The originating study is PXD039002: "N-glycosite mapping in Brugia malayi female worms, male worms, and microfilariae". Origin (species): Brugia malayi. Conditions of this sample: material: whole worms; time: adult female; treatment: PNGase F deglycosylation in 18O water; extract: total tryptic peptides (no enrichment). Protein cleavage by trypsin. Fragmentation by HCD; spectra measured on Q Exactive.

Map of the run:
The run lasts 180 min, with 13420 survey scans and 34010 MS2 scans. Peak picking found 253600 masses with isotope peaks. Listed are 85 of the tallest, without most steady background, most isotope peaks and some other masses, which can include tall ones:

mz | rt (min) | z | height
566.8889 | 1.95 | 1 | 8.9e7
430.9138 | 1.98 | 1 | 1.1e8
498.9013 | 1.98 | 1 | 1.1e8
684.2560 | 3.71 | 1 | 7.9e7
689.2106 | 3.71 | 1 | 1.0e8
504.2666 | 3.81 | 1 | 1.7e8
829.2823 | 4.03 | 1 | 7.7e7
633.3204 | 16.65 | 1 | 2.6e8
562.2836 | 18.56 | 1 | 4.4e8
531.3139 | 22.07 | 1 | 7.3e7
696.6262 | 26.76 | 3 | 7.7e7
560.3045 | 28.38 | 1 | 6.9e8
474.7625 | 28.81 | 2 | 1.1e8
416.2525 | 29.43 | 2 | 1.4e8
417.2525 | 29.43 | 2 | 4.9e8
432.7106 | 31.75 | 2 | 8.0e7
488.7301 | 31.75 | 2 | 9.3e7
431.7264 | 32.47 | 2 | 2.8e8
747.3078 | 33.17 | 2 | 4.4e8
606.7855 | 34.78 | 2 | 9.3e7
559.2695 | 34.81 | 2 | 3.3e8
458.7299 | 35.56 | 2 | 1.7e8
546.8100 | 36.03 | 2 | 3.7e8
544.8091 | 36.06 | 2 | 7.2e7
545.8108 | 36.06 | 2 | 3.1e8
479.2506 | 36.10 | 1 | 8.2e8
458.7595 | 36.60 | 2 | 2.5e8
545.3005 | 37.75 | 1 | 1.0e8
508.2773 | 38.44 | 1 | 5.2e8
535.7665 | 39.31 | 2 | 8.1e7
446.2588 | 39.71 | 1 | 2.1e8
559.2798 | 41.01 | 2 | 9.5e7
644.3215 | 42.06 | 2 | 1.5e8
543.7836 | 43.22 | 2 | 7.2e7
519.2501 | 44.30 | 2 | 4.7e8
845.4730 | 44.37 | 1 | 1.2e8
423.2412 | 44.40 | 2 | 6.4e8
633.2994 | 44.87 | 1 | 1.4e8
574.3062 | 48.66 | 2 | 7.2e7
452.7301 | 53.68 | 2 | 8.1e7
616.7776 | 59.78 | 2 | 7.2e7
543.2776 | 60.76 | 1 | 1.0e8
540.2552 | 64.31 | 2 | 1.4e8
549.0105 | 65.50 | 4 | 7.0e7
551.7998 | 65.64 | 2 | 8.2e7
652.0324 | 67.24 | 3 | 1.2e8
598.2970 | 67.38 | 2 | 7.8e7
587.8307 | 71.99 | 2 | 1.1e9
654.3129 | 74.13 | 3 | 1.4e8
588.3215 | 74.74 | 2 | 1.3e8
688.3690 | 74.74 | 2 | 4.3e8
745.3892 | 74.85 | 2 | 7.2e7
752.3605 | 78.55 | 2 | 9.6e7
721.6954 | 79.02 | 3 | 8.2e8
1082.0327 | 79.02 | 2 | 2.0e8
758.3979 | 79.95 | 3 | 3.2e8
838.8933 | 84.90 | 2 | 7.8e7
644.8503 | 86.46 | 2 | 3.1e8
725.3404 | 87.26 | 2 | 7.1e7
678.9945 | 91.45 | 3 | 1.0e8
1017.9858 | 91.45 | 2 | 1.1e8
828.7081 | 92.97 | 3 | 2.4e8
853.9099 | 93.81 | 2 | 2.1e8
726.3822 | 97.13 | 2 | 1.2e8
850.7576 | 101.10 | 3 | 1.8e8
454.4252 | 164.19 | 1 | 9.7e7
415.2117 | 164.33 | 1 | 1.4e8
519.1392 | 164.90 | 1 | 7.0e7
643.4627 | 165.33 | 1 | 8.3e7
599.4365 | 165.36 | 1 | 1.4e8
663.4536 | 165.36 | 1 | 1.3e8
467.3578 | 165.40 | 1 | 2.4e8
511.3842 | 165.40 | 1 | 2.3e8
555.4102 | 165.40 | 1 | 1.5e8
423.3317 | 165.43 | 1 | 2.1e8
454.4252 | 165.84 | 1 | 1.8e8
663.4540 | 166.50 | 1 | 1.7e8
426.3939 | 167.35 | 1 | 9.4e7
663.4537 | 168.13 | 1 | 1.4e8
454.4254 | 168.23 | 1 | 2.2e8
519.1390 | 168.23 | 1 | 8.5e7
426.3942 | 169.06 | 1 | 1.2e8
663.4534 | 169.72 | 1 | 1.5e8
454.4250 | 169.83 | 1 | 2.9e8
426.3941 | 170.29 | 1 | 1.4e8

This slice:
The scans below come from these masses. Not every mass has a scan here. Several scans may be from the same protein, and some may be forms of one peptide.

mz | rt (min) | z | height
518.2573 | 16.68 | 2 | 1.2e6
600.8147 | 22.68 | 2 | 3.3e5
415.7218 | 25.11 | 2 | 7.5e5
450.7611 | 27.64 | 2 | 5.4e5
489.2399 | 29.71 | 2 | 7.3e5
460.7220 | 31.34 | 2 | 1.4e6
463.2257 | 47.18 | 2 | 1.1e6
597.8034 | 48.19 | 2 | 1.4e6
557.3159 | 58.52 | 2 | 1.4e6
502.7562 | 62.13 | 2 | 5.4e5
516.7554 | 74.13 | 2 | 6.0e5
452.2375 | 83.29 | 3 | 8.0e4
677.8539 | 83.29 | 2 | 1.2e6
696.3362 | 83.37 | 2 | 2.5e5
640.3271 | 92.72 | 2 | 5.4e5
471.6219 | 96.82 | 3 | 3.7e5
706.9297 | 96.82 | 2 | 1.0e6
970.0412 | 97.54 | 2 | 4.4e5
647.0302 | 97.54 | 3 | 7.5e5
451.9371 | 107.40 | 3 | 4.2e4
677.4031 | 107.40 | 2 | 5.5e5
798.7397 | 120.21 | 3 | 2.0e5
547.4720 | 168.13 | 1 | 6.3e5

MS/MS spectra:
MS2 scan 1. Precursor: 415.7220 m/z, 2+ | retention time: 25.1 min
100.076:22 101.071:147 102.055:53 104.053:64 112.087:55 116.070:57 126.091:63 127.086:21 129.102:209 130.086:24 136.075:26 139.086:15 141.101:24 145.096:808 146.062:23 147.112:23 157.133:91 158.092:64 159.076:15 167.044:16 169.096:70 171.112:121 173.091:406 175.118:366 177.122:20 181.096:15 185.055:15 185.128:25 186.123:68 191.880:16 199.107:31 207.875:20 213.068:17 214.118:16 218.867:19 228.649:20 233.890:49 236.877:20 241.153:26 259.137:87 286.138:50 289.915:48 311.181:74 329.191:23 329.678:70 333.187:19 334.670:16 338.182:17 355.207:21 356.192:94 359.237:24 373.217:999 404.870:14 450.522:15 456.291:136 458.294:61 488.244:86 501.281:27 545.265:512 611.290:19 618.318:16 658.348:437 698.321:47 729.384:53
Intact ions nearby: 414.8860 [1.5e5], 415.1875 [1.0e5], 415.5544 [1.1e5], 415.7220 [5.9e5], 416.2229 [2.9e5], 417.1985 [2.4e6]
Sequence: TAIGDPTR
P(correct): 0.99
Alternative assignments: none close
From: Bm10819 (Bm10819, A0A0J9Y1N4)
What each peak is:
ion	m/z
y1	175.118
y3	373.217
y4	488.244
y5	545.265
y6	658.348
y6 2+	329.678
y7	729.384
b2	173.091
y1-NH3	158.092
y2-NH3	259.137
y3-H2O	355.207
y3-NH3	356.192
a2	145.096
int(AI-CO)	157.133
int(IG)	171.112
int(PT-H2O)	181.096
int(AI)	185.128
int(PT)	199.107
int(IGD)	286.138
immonium R-NH3	112.087

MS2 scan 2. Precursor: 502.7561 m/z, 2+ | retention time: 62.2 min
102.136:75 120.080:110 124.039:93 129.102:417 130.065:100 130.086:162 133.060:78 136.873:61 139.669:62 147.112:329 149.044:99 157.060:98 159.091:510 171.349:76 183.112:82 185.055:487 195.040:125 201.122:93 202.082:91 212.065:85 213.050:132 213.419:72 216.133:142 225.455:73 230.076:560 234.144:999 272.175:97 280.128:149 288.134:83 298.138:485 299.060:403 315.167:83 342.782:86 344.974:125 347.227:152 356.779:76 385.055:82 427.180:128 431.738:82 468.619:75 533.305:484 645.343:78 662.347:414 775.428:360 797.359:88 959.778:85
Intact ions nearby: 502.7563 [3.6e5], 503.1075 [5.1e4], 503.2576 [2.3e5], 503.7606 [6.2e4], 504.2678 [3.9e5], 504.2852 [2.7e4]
Sequence: DNLEWISK
P(correct): 0.99
Alternative assignments: none close
From: 26S proteasome non-ATPase regulatory subunit 1 (Bma-rpn-2, A0A4E9EYH7)
What each peak is:
ion	m/z
y1	147.112
y2	234.144
y3	347.227
y4	533.305
y5	662.347
y6	775.428
b2	230.076
y1-H2O	129.102
y1-NH3	130.086
y2-H2O	216.133
b2-H2O	212.065
b2-NH3	213.050
a2	202.082
a3	315.167
int(IS-H2O)	183.112
int(IS)	201.122
immonium W	159.091

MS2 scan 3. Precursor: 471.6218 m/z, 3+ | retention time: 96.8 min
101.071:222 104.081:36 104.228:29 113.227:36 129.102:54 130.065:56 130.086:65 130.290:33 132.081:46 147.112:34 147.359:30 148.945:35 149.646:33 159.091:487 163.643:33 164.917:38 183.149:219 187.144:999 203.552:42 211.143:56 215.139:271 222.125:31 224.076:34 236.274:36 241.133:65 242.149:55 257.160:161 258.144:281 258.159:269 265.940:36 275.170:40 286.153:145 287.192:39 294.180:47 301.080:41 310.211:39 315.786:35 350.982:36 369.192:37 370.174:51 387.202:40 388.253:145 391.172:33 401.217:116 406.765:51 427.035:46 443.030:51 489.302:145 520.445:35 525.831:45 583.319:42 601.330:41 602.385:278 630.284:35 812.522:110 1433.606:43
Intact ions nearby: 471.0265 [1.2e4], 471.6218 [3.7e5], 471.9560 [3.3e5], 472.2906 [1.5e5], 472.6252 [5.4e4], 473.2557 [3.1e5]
Sequence: TIWVTPIITIQK
P(correct): 0.99
Alternative assignments: none close
From: alpha-glucosidase (bma-atgp-1.3, A0A0H5S3T1)
What each peak is:
ion	m/z
y1	147.112
y2	275.170
y3	388.253
y4	489.302
y5	602.385
y7	812.522
y7 2+	406.765
b2	215.139
b3	401.217
b5	601.330
y1-H2O	129.102
y1-NH3	130.086
y2-H2O	257.160
y2-NH3	258.144
b5-H2O	583.319
a2	187.144
int(PI-CO)	183.149
int(PI)	211.143
int(IQ)	242.149
int(WV-CO)	258.159
int(WV)	286.153
int(WVT-H2O)	369.192
int(WVT)	387.202
immonium Q	101.071
immonium W	159.091

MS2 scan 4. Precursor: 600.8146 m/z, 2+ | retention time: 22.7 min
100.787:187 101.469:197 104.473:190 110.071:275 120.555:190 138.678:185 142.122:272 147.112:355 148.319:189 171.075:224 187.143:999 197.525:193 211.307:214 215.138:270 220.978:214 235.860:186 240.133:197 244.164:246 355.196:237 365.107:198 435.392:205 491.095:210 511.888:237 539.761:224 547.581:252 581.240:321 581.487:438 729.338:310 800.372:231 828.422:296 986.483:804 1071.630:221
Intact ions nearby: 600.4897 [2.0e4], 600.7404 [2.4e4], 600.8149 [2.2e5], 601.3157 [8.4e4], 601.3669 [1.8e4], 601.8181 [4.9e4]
Sequence: ITGTVNNEQPK
P(correct): 0.90
Alternative assignments: none close
From: ANK_REP_REGION domain-containing protein (Bm5811, A0A4E9FNM0)
What each peak is:
ion	m/z
y1	147.112
y2	244.164
y7	828.422
y9	986.483
b2	215.138
b4-H2O	355.196
a2	187.143

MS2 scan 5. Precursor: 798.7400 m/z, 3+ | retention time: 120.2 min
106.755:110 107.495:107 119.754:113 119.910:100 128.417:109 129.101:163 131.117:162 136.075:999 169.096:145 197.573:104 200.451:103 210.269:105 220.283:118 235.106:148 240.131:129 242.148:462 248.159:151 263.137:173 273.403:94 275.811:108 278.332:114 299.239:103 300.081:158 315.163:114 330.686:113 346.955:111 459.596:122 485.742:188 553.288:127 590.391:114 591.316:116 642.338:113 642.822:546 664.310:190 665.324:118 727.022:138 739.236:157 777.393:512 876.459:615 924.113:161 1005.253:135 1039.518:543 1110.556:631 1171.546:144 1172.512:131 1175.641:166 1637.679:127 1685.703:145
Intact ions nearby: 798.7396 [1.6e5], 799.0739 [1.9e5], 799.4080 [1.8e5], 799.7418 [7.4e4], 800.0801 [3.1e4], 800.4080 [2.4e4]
Sequence: LQESDGLNLSNLAYVIDDSVTK
P(correct): 0.90
Alternative assignments: none close
From: alpha-glucosidase (bma-atgp-1.3, A0A0H5S3T1)
What each peak is:
ion	m/z
y2	248.159
y6	664.310
y7	777.393
y8	876.459
y9	1039.518
y10	1110.556
b2	242.148
b11	1171.546
y1-H2O	129.101
int(AY)	235.106
int(YV)	263.137
int(NLS)	315.163
immonium Y	136.075

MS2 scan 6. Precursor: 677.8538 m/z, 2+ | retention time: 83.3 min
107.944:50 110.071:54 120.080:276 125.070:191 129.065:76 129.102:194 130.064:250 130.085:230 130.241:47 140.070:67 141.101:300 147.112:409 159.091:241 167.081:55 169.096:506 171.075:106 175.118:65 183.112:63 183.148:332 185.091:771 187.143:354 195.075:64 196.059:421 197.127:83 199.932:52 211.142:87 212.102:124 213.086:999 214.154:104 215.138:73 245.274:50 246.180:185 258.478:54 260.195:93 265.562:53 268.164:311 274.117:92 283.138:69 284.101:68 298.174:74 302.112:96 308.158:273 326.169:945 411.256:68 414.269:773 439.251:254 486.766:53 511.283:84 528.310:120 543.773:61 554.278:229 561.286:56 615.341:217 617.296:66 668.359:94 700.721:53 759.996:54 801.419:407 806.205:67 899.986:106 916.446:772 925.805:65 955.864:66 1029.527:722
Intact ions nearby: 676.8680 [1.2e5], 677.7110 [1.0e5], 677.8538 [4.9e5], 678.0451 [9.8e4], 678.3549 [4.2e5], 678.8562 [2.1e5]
Sequence: DPILDWSNPAVK
P(correct): 0.99
Alternative assignments: none close
From: alpha-glucosidase (bma-atgp-1.3, A0A0H5S3T1)
What each peak is:
ion	m/z
y1	147.112
y2	246.180
y4	414.269
y5	528.310
y6	615.341
y7	801.419
y8	916.446
y9	1029.527
b2	213.086
b3	326.169
b4	439.251
b5	554.278
y1-H2O	129.102
y1-NH3	130.085
y5-NH3	511.283
b2-H2O	195.075
b3-H2O	308.158
a2	185.091
a3	298.174
a4	411.256
int(PA-CO)	141.101
int(PA)	169.096
int(PI-CO)	183.148
int(PI)	211.142
int(NP)	212.102
int(PAV)	268.164
int(WS)	274.117
int(NPA)	283.138
int(DW)	302.112
immonium W	159.091

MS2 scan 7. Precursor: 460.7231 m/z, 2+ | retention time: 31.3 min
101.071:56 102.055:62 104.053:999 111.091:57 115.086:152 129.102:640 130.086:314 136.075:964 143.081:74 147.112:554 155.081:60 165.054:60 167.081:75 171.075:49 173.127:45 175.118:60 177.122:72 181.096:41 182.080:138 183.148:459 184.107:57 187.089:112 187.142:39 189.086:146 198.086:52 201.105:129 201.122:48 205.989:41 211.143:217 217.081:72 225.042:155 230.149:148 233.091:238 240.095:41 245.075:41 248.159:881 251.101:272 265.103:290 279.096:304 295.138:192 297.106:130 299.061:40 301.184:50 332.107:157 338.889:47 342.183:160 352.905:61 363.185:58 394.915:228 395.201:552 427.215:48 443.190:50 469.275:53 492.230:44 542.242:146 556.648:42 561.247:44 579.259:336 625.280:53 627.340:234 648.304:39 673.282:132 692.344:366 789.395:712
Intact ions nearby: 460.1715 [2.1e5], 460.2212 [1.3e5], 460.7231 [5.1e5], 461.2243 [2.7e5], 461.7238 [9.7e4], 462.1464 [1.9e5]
Sequence: MPLSEDTK
P(correct): 0.99
Alternative assignments: none close
From: alpha-glucosidase (bma-atgp-1.3, A0A0H5S3T1)
What each peak is:
ion	m/z
y1	147.112
y2	248.159
y3	363.185
y4	492.230
y5	579.259
y6	692.344
y7	789.395
y7 2+	395.201
b3	342.183
b6	673.282
y1-H2O	129.102
y1-NH3	130.086
y2-H2O	230.149
y5-H2O	561.247
a2	201.105
int(LS-CO)	173.127
int(PL-CO)	183.148
int(SE-CO)	189.086
int(LS)	201.122
int(PL)	211.143
int(SE)	217.081
int(ED)	245.075
int(SED)	332.107
int(PLSE)	427.215
int(PLSED)	542.242
immonium E	102.055
immonium M	104.053

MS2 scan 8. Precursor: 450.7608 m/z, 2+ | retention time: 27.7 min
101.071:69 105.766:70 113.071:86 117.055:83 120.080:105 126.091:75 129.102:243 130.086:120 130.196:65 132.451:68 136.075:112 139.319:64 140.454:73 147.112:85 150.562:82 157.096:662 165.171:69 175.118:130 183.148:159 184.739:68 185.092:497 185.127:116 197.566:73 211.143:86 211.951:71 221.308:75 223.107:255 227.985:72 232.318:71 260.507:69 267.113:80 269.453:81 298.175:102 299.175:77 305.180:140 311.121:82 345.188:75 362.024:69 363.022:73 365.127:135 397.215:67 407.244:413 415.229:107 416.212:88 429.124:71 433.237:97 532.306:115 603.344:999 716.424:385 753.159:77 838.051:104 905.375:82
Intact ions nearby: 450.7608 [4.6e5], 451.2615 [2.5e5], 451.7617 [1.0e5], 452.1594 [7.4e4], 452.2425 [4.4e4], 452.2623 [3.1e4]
Sequence: SPIAVQGTK
P(correct): 0.99
Alternative assignments: none close
From: Delta(3,5)-Delta(2,4)-dienoyl-CoA isomerase, mitochondrial (Bm6346, A0A1P6CEJ3)
What each peak is:
ion	m/z
y1	147.112
y3	305.180
y4	433.237
y5	532.306
y6	603.344
y7	716.424
y8 2+	407.244
b2	185.092
b3	298.175
y1-H2O	129.102
y1-NH3	130.086
y4-H2O	415.229
y4-NH3	416.212
a2	157.096
int(PI-CO)	183.148
int(IA)	185.127
int(PI)	211.143
immonium Q	101.071

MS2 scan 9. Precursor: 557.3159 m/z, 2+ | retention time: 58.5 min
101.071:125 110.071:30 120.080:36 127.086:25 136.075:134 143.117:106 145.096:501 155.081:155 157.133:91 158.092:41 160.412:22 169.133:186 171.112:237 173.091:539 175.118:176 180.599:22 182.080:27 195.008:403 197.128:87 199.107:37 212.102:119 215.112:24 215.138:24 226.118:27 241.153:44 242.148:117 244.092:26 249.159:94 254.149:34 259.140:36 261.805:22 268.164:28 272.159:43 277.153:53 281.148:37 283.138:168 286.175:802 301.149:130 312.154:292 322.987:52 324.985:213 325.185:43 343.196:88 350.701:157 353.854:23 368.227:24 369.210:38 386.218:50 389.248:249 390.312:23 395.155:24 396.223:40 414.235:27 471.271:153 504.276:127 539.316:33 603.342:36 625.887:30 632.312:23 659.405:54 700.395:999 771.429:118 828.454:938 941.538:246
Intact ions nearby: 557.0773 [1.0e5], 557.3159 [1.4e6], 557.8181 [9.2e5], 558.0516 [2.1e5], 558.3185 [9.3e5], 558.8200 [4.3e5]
Sequence: TAIGAPVDLTR
P(correct): 0.99
Alternative assignments: none close
From: Bm10819 (Bm10819, A0A0J9Y1N4)
What each peak is:
ion	m/z
y1	175.118
y3	389.248
y4	504.276
y5	603.342
y6	700.395
y6 2+	350.701
y7	771.429
y7 2+	386.218
y8	828.454
y9	941.538
y9 2+	471.271
b2	173.091
b3	286.175
b4	343.196
b5	414.235
y1-NH3	158.092
y2-NH3	259.140
b2-H2O	155.081
b3-H2O	268.164
b4-H2O	325.185
b5-H2O	396.223
a2	145.096
int(IG-CO)	143.117
int(PV-CO)	169.133
int(IG)	171.112
int(PV)	197.128
int(LT)	215.138
int(GAP)	226.118
int(AIG)	242.148
int(PVD)	312.154

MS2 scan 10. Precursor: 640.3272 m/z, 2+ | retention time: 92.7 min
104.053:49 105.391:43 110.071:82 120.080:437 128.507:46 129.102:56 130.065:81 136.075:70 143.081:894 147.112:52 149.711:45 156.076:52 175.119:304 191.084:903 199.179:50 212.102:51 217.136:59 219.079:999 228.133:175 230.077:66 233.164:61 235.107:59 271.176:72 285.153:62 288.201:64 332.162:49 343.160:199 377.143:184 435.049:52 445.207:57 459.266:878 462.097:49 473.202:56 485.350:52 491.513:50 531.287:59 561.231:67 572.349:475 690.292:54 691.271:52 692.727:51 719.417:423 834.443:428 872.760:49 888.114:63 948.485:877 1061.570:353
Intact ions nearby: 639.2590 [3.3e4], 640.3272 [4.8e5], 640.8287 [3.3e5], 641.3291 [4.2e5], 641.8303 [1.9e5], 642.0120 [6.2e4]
Sequence: SMINDFIGNIR
P(correct): 0.99
Alternative assignments: none close
From: alpha-glucosidase (bma-atgp-1.3, A0A0H5S3T1)
What each peak is:
ion	m/z
y1	175.119
y2	288.201
y4	459.266
y5	572.349
y6	719.417
y7	834.443
y8	948.485
y9	1061.570
y9 2+	531.287
b2	219.079
b3	332.162
b5	561.231
y2-NH3	271.176
b6-H2O	690.292
b6-NH3	691.271
a2	191.084
int(IN)	228.133
int(ND)	230.077
int(IGN)	285.153
int(IND)	343.160
int(NDF)	377.143
immonium M	104.053
immonium F	120.080

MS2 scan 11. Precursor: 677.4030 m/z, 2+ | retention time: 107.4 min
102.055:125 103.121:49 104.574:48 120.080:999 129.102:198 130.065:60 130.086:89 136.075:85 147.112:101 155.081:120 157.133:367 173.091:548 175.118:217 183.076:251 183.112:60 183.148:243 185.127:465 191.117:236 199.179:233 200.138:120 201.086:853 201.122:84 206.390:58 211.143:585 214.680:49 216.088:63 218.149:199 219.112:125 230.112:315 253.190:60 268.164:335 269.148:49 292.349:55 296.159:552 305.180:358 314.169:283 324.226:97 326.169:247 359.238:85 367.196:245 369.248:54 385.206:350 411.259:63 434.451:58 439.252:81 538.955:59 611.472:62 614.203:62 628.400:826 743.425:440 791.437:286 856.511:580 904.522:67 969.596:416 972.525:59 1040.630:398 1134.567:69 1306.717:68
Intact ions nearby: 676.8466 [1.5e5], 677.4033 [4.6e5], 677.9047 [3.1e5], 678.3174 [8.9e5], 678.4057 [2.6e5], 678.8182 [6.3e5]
Sequence: EAIALLDPLLSAK
P(correct): 0.99
Alternative assignments: none close
From: 26S proteasome non-ATPase regulatory subunit 1 (Bma-rpn-2, A0A4E9EYH7)
What each peak is:
ion	m/z
y1	147.112
y2	218.149
y3	305.180
y6	628.400
y7	743.425
y8	856.511
y9	969.596
y10	1040.630
b2	201.086
b3	314.169
b4	385.206
y1-H2O	129.102
y1-NH3	130.086
y2-H2O	200.138
y2-NH3	201.122
b2-H2O	183.076
b3-H2O	296.159
b4-H2O	367.196
a1	102.055
a2	173.091
int(AI-CO)	157.133
int(PL-CO)	183.148
int(AI)	185.127
int(PL)	211.143
int(PLL)	324.226
int(LDP)	326.169
int(AIAL)	369.248
int(PLLS)	411.259
int(LLDP)	439.252

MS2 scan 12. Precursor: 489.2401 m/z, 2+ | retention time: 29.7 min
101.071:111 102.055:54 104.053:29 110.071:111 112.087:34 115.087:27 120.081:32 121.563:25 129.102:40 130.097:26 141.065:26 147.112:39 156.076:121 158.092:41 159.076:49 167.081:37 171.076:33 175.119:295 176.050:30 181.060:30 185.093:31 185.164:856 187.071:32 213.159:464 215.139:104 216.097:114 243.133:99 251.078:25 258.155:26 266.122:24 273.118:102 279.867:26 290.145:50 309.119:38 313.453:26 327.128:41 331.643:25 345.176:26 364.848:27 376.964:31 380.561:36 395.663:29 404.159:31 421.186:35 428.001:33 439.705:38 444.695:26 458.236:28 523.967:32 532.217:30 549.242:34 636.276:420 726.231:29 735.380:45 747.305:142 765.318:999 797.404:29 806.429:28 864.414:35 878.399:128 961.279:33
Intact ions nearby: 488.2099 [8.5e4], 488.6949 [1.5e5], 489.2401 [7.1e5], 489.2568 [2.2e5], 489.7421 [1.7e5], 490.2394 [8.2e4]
Sequence: VLESQMDR
P(correct): 0.99
Alternative assignments: none close
From: 26S proteasome non-ATPase regulatory subunit 1 (Bma-rpn-2, A0A4E9EYH7)
What each peak is:
ion	m/z
y1	175.119
y2	290.145
y3	421.186
y4	549.242
y5	636.276
y6	765.318
y7	878.399
y7 2+	439.705
b2	213.159
y1-NH3	158.092
y2-NH3	273.118
y3-NH3	404.159
y4-NH3	532.217
y4-H2O 2+	266.122
y6-H2O	747.305
a2	185.164
int(LE-CO)	215.139
int(SQ)	216.097
int(LE)	243.133
immonium Q	101.071
immonium E	102.055
immonium M	104.053
immonium R-NH3	112.087

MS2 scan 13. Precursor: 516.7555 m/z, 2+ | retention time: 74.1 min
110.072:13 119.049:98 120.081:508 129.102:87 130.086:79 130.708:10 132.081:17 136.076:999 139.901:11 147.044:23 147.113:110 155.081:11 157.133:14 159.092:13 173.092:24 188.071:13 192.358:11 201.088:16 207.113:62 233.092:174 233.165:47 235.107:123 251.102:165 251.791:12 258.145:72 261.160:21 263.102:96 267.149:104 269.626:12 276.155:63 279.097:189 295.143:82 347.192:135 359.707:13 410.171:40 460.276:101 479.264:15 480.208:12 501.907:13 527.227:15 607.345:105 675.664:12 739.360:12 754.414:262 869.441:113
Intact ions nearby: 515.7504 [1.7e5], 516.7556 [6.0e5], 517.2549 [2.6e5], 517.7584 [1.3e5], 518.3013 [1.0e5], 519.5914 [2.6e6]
Sequence: YDFFIAEK
P(correct): 0.99
Alternative assignments: none close
From: Bm4941, isoform b (Bm4941, A0A1P6C2X4)
What each peak is:
ion	m/z
y1	147.113
y2	276.155
y3	347.192
y4	460.276
y5	607.345
y6	754.414
y7	869.441
b2	279.097
y1-H2O	129.102
y1-NH3	130.086
y2-H2O	258.145
a2	251.102
int(AE-CO)	173.092
int(AE)	201.088
int(FI-CO)	233.165
int(DF-CO)	235.107
int(FI)	261.160
int(DF)	263.102
int(FF-CO)	267.149
int(FF)	295.143
int(DFF)	410.171
int(FFIA)	479.264
immonium F	120.081
immonium Y	136.076

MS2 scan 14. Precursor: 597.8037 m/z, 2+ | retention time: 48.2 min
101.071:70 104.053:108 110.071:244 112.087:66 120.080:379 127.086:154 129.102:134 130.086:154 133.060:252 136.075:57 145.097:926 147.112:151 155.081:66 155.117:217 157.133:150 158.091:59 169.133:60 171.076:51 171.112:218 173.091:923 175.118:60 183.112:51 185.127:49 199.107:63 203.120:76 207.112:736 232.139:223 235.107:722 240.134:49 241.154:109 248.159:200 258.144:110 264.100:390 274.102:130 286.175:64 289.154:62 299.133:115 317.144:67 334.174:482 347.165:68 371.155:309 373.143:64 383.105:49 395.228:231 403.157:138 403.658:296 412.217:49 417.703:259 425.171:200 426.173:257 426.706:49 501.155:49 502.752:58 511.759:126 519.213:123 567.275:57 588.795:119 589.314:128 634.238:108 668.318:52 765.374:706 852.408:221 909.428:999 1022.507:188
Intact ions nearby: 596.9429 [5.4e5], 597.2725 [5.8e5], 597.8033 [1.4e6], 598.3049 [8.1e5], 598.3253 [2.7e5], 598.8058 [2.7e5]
Sequence: TAIGSPTGDFTK
P(correct): 0.99
Alternative assignments: none close
From: Bm10819 (Bm10819, A0A0J9Y1N4)
What each peak is:
ion	m/z
y1	147.112
y2	248.159
y3	395.228
y5	567.275
y6	668.318
y7	765.374
y8	852.408
y8 2+	426.706
y9	909.428
y10	1022.507
y10 2+	511.759
b2	173.091
b3	286.175
y1-H2O	129.102
y1-NH3	130.086
y8-H2O 2+	417.703
y10-H2O 2+	502.752
b2-H2O	155.081
b5-H2O	412.217
a2	145.097
prec-H2O 2+	588.795
int(AI-CO)	157.133
int(IG)	171.112
int(AI)	185.127
int(PT)	199.107
int(IGS-H2O)	240.134
int(IGS)	258.144
int(TGD)	274.102
int(PTGD)	371.155
immonium F	120.080

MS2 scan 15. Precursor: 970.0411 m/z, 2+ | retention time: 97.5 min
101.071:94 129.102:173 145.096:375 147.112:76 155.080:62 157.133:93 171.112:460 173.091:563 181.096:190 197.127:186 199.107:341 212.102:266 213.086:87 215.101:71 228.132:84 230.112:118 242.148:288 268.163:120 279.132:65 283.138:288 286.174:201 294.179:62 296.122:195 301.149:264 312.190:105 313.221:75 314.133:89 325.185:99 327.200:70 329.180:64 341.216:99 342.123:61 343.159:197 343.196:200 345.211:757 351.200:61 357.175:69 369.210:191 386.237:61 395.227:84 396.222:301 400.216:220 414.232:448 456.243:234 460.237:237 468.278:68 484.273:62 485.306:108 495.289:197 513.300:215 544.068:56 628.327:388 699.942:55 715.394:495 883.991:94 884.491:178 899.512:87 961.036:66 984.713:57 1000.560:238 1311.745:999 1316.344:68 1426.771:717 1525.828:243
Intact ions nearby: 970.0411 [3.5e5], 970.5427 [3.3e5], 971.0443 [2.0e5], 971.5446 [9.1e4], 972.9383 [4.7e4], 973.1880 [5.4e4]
Sequence: TAIGAVDPTLTAIGVVDPTK
P(correct): 0.99
Alternative assignments: none close
From: Bm10819 (Bm10819, A0A0J9Y1N4)
What each peak is:
ion	m/z
y1	147.112
y3	345.211
y4	460.237
y7	715.394
y9	899.512
y10	1000.560
y13	1311.745
y14	1426.771
y15	1525.828
y18 2+	883.991
b2	173.091
b3	286.174
b4	343.196
b5	414.232
b6	513.300
b7	628.327
y1-H2O	129.102
y3-H2O	327.200
b2-H2O	155.080
b3-H2O	268.163
b4-H2O	325.185
b5-H2O	396.222
b6-H2O	495.289
a2	145.096
a5	386.237
a6	485.306
prec-H2O 2+	961.036
int(IG)	171.112
int(PT-H2O)	181.096
int(PT)	199.107
int(DP)	213.086
int(VD)	215.101
int(GAV)	228.132
int(AIG)	242.148
int(PTL-H2O)	294.179
int(DPT-H2O)	296.122
int(PTL)	312.190
int(DPT)	314.133
int(IGAV)	341.216
int(GAVD)	343.159
int(PTLTA)	484.273
y18 2+ 13C	884.491

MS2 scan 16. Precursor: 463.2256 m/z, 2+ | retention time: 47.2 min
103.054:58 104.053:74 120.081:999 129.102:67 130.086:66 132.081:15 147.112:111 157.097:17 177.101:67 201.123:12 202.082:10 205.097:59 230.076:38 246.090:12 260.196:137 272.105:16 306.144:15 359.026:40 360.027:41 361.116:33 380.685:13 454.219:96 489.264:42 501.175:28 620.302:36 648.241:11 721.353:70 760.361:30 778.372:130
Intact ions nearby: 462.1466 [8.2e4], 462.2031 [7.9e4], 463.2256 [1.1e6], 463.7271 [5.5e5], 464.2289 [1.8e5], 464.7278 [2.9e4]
Sequence: FGTMNDLK
P(correct): 0.99
Alternative assignments: none close
From: alpha-glucosidase (bma-atgp-1.3, A0A0H5S3T1)
What each peak is:
ion	m/z
y1	147.112
y2	260.196
y4	489.264
y5	620.302
y6	721.353
y7	778.372
b2	205.097
b3	306.144
y1-H2O	129.102
y1-NH3	130.086
y7-H2O	760.361
y7-H2O 2+	380.685
b6-H2O	648.241
a2	177.101
prec-H2O 2+	454.219
int(ND-CO)	202.082
int(ND)	230.076
int(MN)	246.090
int(MND)	361.116
immonium M	104.053
immonium F	120.081

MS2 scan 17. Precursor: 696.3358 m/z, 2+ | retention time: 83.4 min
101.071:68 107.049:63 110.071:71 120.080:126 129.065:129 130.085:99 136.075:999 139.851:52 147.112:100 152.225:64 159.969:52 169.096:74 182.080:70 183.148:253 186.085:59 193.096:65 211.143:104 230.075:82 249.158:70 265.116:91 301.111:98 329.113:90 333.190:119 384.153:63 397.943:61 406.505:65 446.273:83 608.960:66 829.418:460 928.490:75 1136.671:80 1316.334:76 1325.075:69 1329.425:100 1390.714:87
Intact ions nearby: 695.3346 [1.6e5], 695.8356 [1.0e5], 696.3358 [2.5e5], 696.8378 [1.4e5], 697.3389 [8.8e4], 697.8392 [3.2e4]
Sequence: AGGDYVGYYIWK
P(correct): 0.99
Alternative assignments: none close
From: alpha-glucosidase (bma-atgp-1.3, A0A0H5S3T1)
What each peak is:
ion	m/z
y1	147.112
y2	333.190
y3	446.273
y6	829.418
y7	928.490
b2	129.065
b3	186.085
b4	301.111
y1-NH3	130.085
a2	101.071
int(GGD)	230.075
int(GYY)	384.153
immonium Y	136.075

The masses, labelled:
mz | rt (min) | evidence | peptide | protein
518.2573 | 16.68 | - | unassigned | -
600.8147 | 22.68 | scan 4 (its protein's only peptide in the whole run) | ITGTVNNEQPK | ANK_REP_REGION domain-containing protein (A0A4E9FNM0) (rests on one peptide)
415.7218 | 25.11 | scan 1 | TAIGDPTR | Bm10819 (A0A0J9Y1N4)
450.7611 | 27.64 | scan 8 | SPIAVQGTK | Delta(3,5)-Delta(2,4)-dienoyl-CoA isomerase, mitochondrial (A0A1P6CEJ3)
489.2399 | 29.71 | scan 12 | VLESQMDR | Bma-rpn-2
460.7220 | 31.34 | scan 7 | MPLSEDTK | bma-atgp-1.3
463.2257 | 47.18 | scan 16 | FGTMNDLK | bma-atgp-1.3
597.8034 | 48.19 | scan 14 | TAIGSPTGDFTK | Bm10819 (A0A0J9Y1N4)
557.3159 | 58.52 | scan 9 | TAIGAPVDLTR | Bm10819 (A0A0J9Y1N4)
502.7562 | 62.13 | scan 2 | DNLEWISK | Bma-rpn-2
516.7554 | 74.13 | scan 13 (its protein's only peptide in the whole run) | YDFFIAEK | Bm4941, isoform b (A0A1P6C2X4) (rests on one peptide)
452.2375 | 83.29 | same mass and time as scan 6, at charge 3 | DPILDWSNPAVK | bma-atgp-1.3
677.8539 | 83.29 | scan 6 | DPILDWSNPAVK | bma-atgp-1.3
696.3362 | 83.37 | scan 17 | AGGDYVGYYIWK | bma-atgp-1.3
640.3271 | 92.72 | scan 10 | SMINDFIGNIR | bma-atgp-1.3
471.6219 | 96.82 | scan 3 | TIWVTPIITIQK | bma-atgp-1.3
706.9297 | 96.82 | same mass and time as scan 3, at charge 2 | TIWVTPIITIQK | bma-atgp-1.3
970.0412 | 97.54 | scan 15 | TAIGAVDPTLTAIGVVDPTK | Bm10819 (A0A0J9Y1N4)
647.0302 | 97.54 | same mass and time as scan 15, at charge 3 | TAIGAVDPTLTAIGVVDPTK | Bm10819 (A0A0J9Y1N4)
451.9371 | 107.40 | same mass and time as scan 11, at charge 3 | EAIALLDPLLSAK | Bma-rpn-2
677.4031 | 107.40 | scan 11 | EAIALLDPLLSAK | Bma-rpn-2
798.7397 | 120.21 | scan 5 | LQESDGLNLSNLAYVIDDSVTK | bma-atgp-1.3
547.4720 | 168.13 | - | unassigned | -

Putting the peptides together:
- Scans 1, 9, 14 and 15: 4 peptides of Bm10819 (Bm10819, A0A0J9Y1N4). These scans cover residues 100-107, 118-137 and 218-240 of its 337 residues.
- Scans 2, 11 and 12: 3 peptides of 26S proteasome non-ATPase regulatory subunit 1 (Bma-rpn-2, A0A4E9EYH7). These scans cover residues 204-211, 475-482 and 756-768 of its 1085 residues.
- Scans 3, 5, 6, 7, 10, 16 and 17: 7 peptides of alpha-glucosidase (bma-atgp-1.3, A0A0H5S3T1). These scans cover residues 22-29, 164-175, 193-200, 234-245, 273-284, 324-334 and 360-381 of its 626 residues.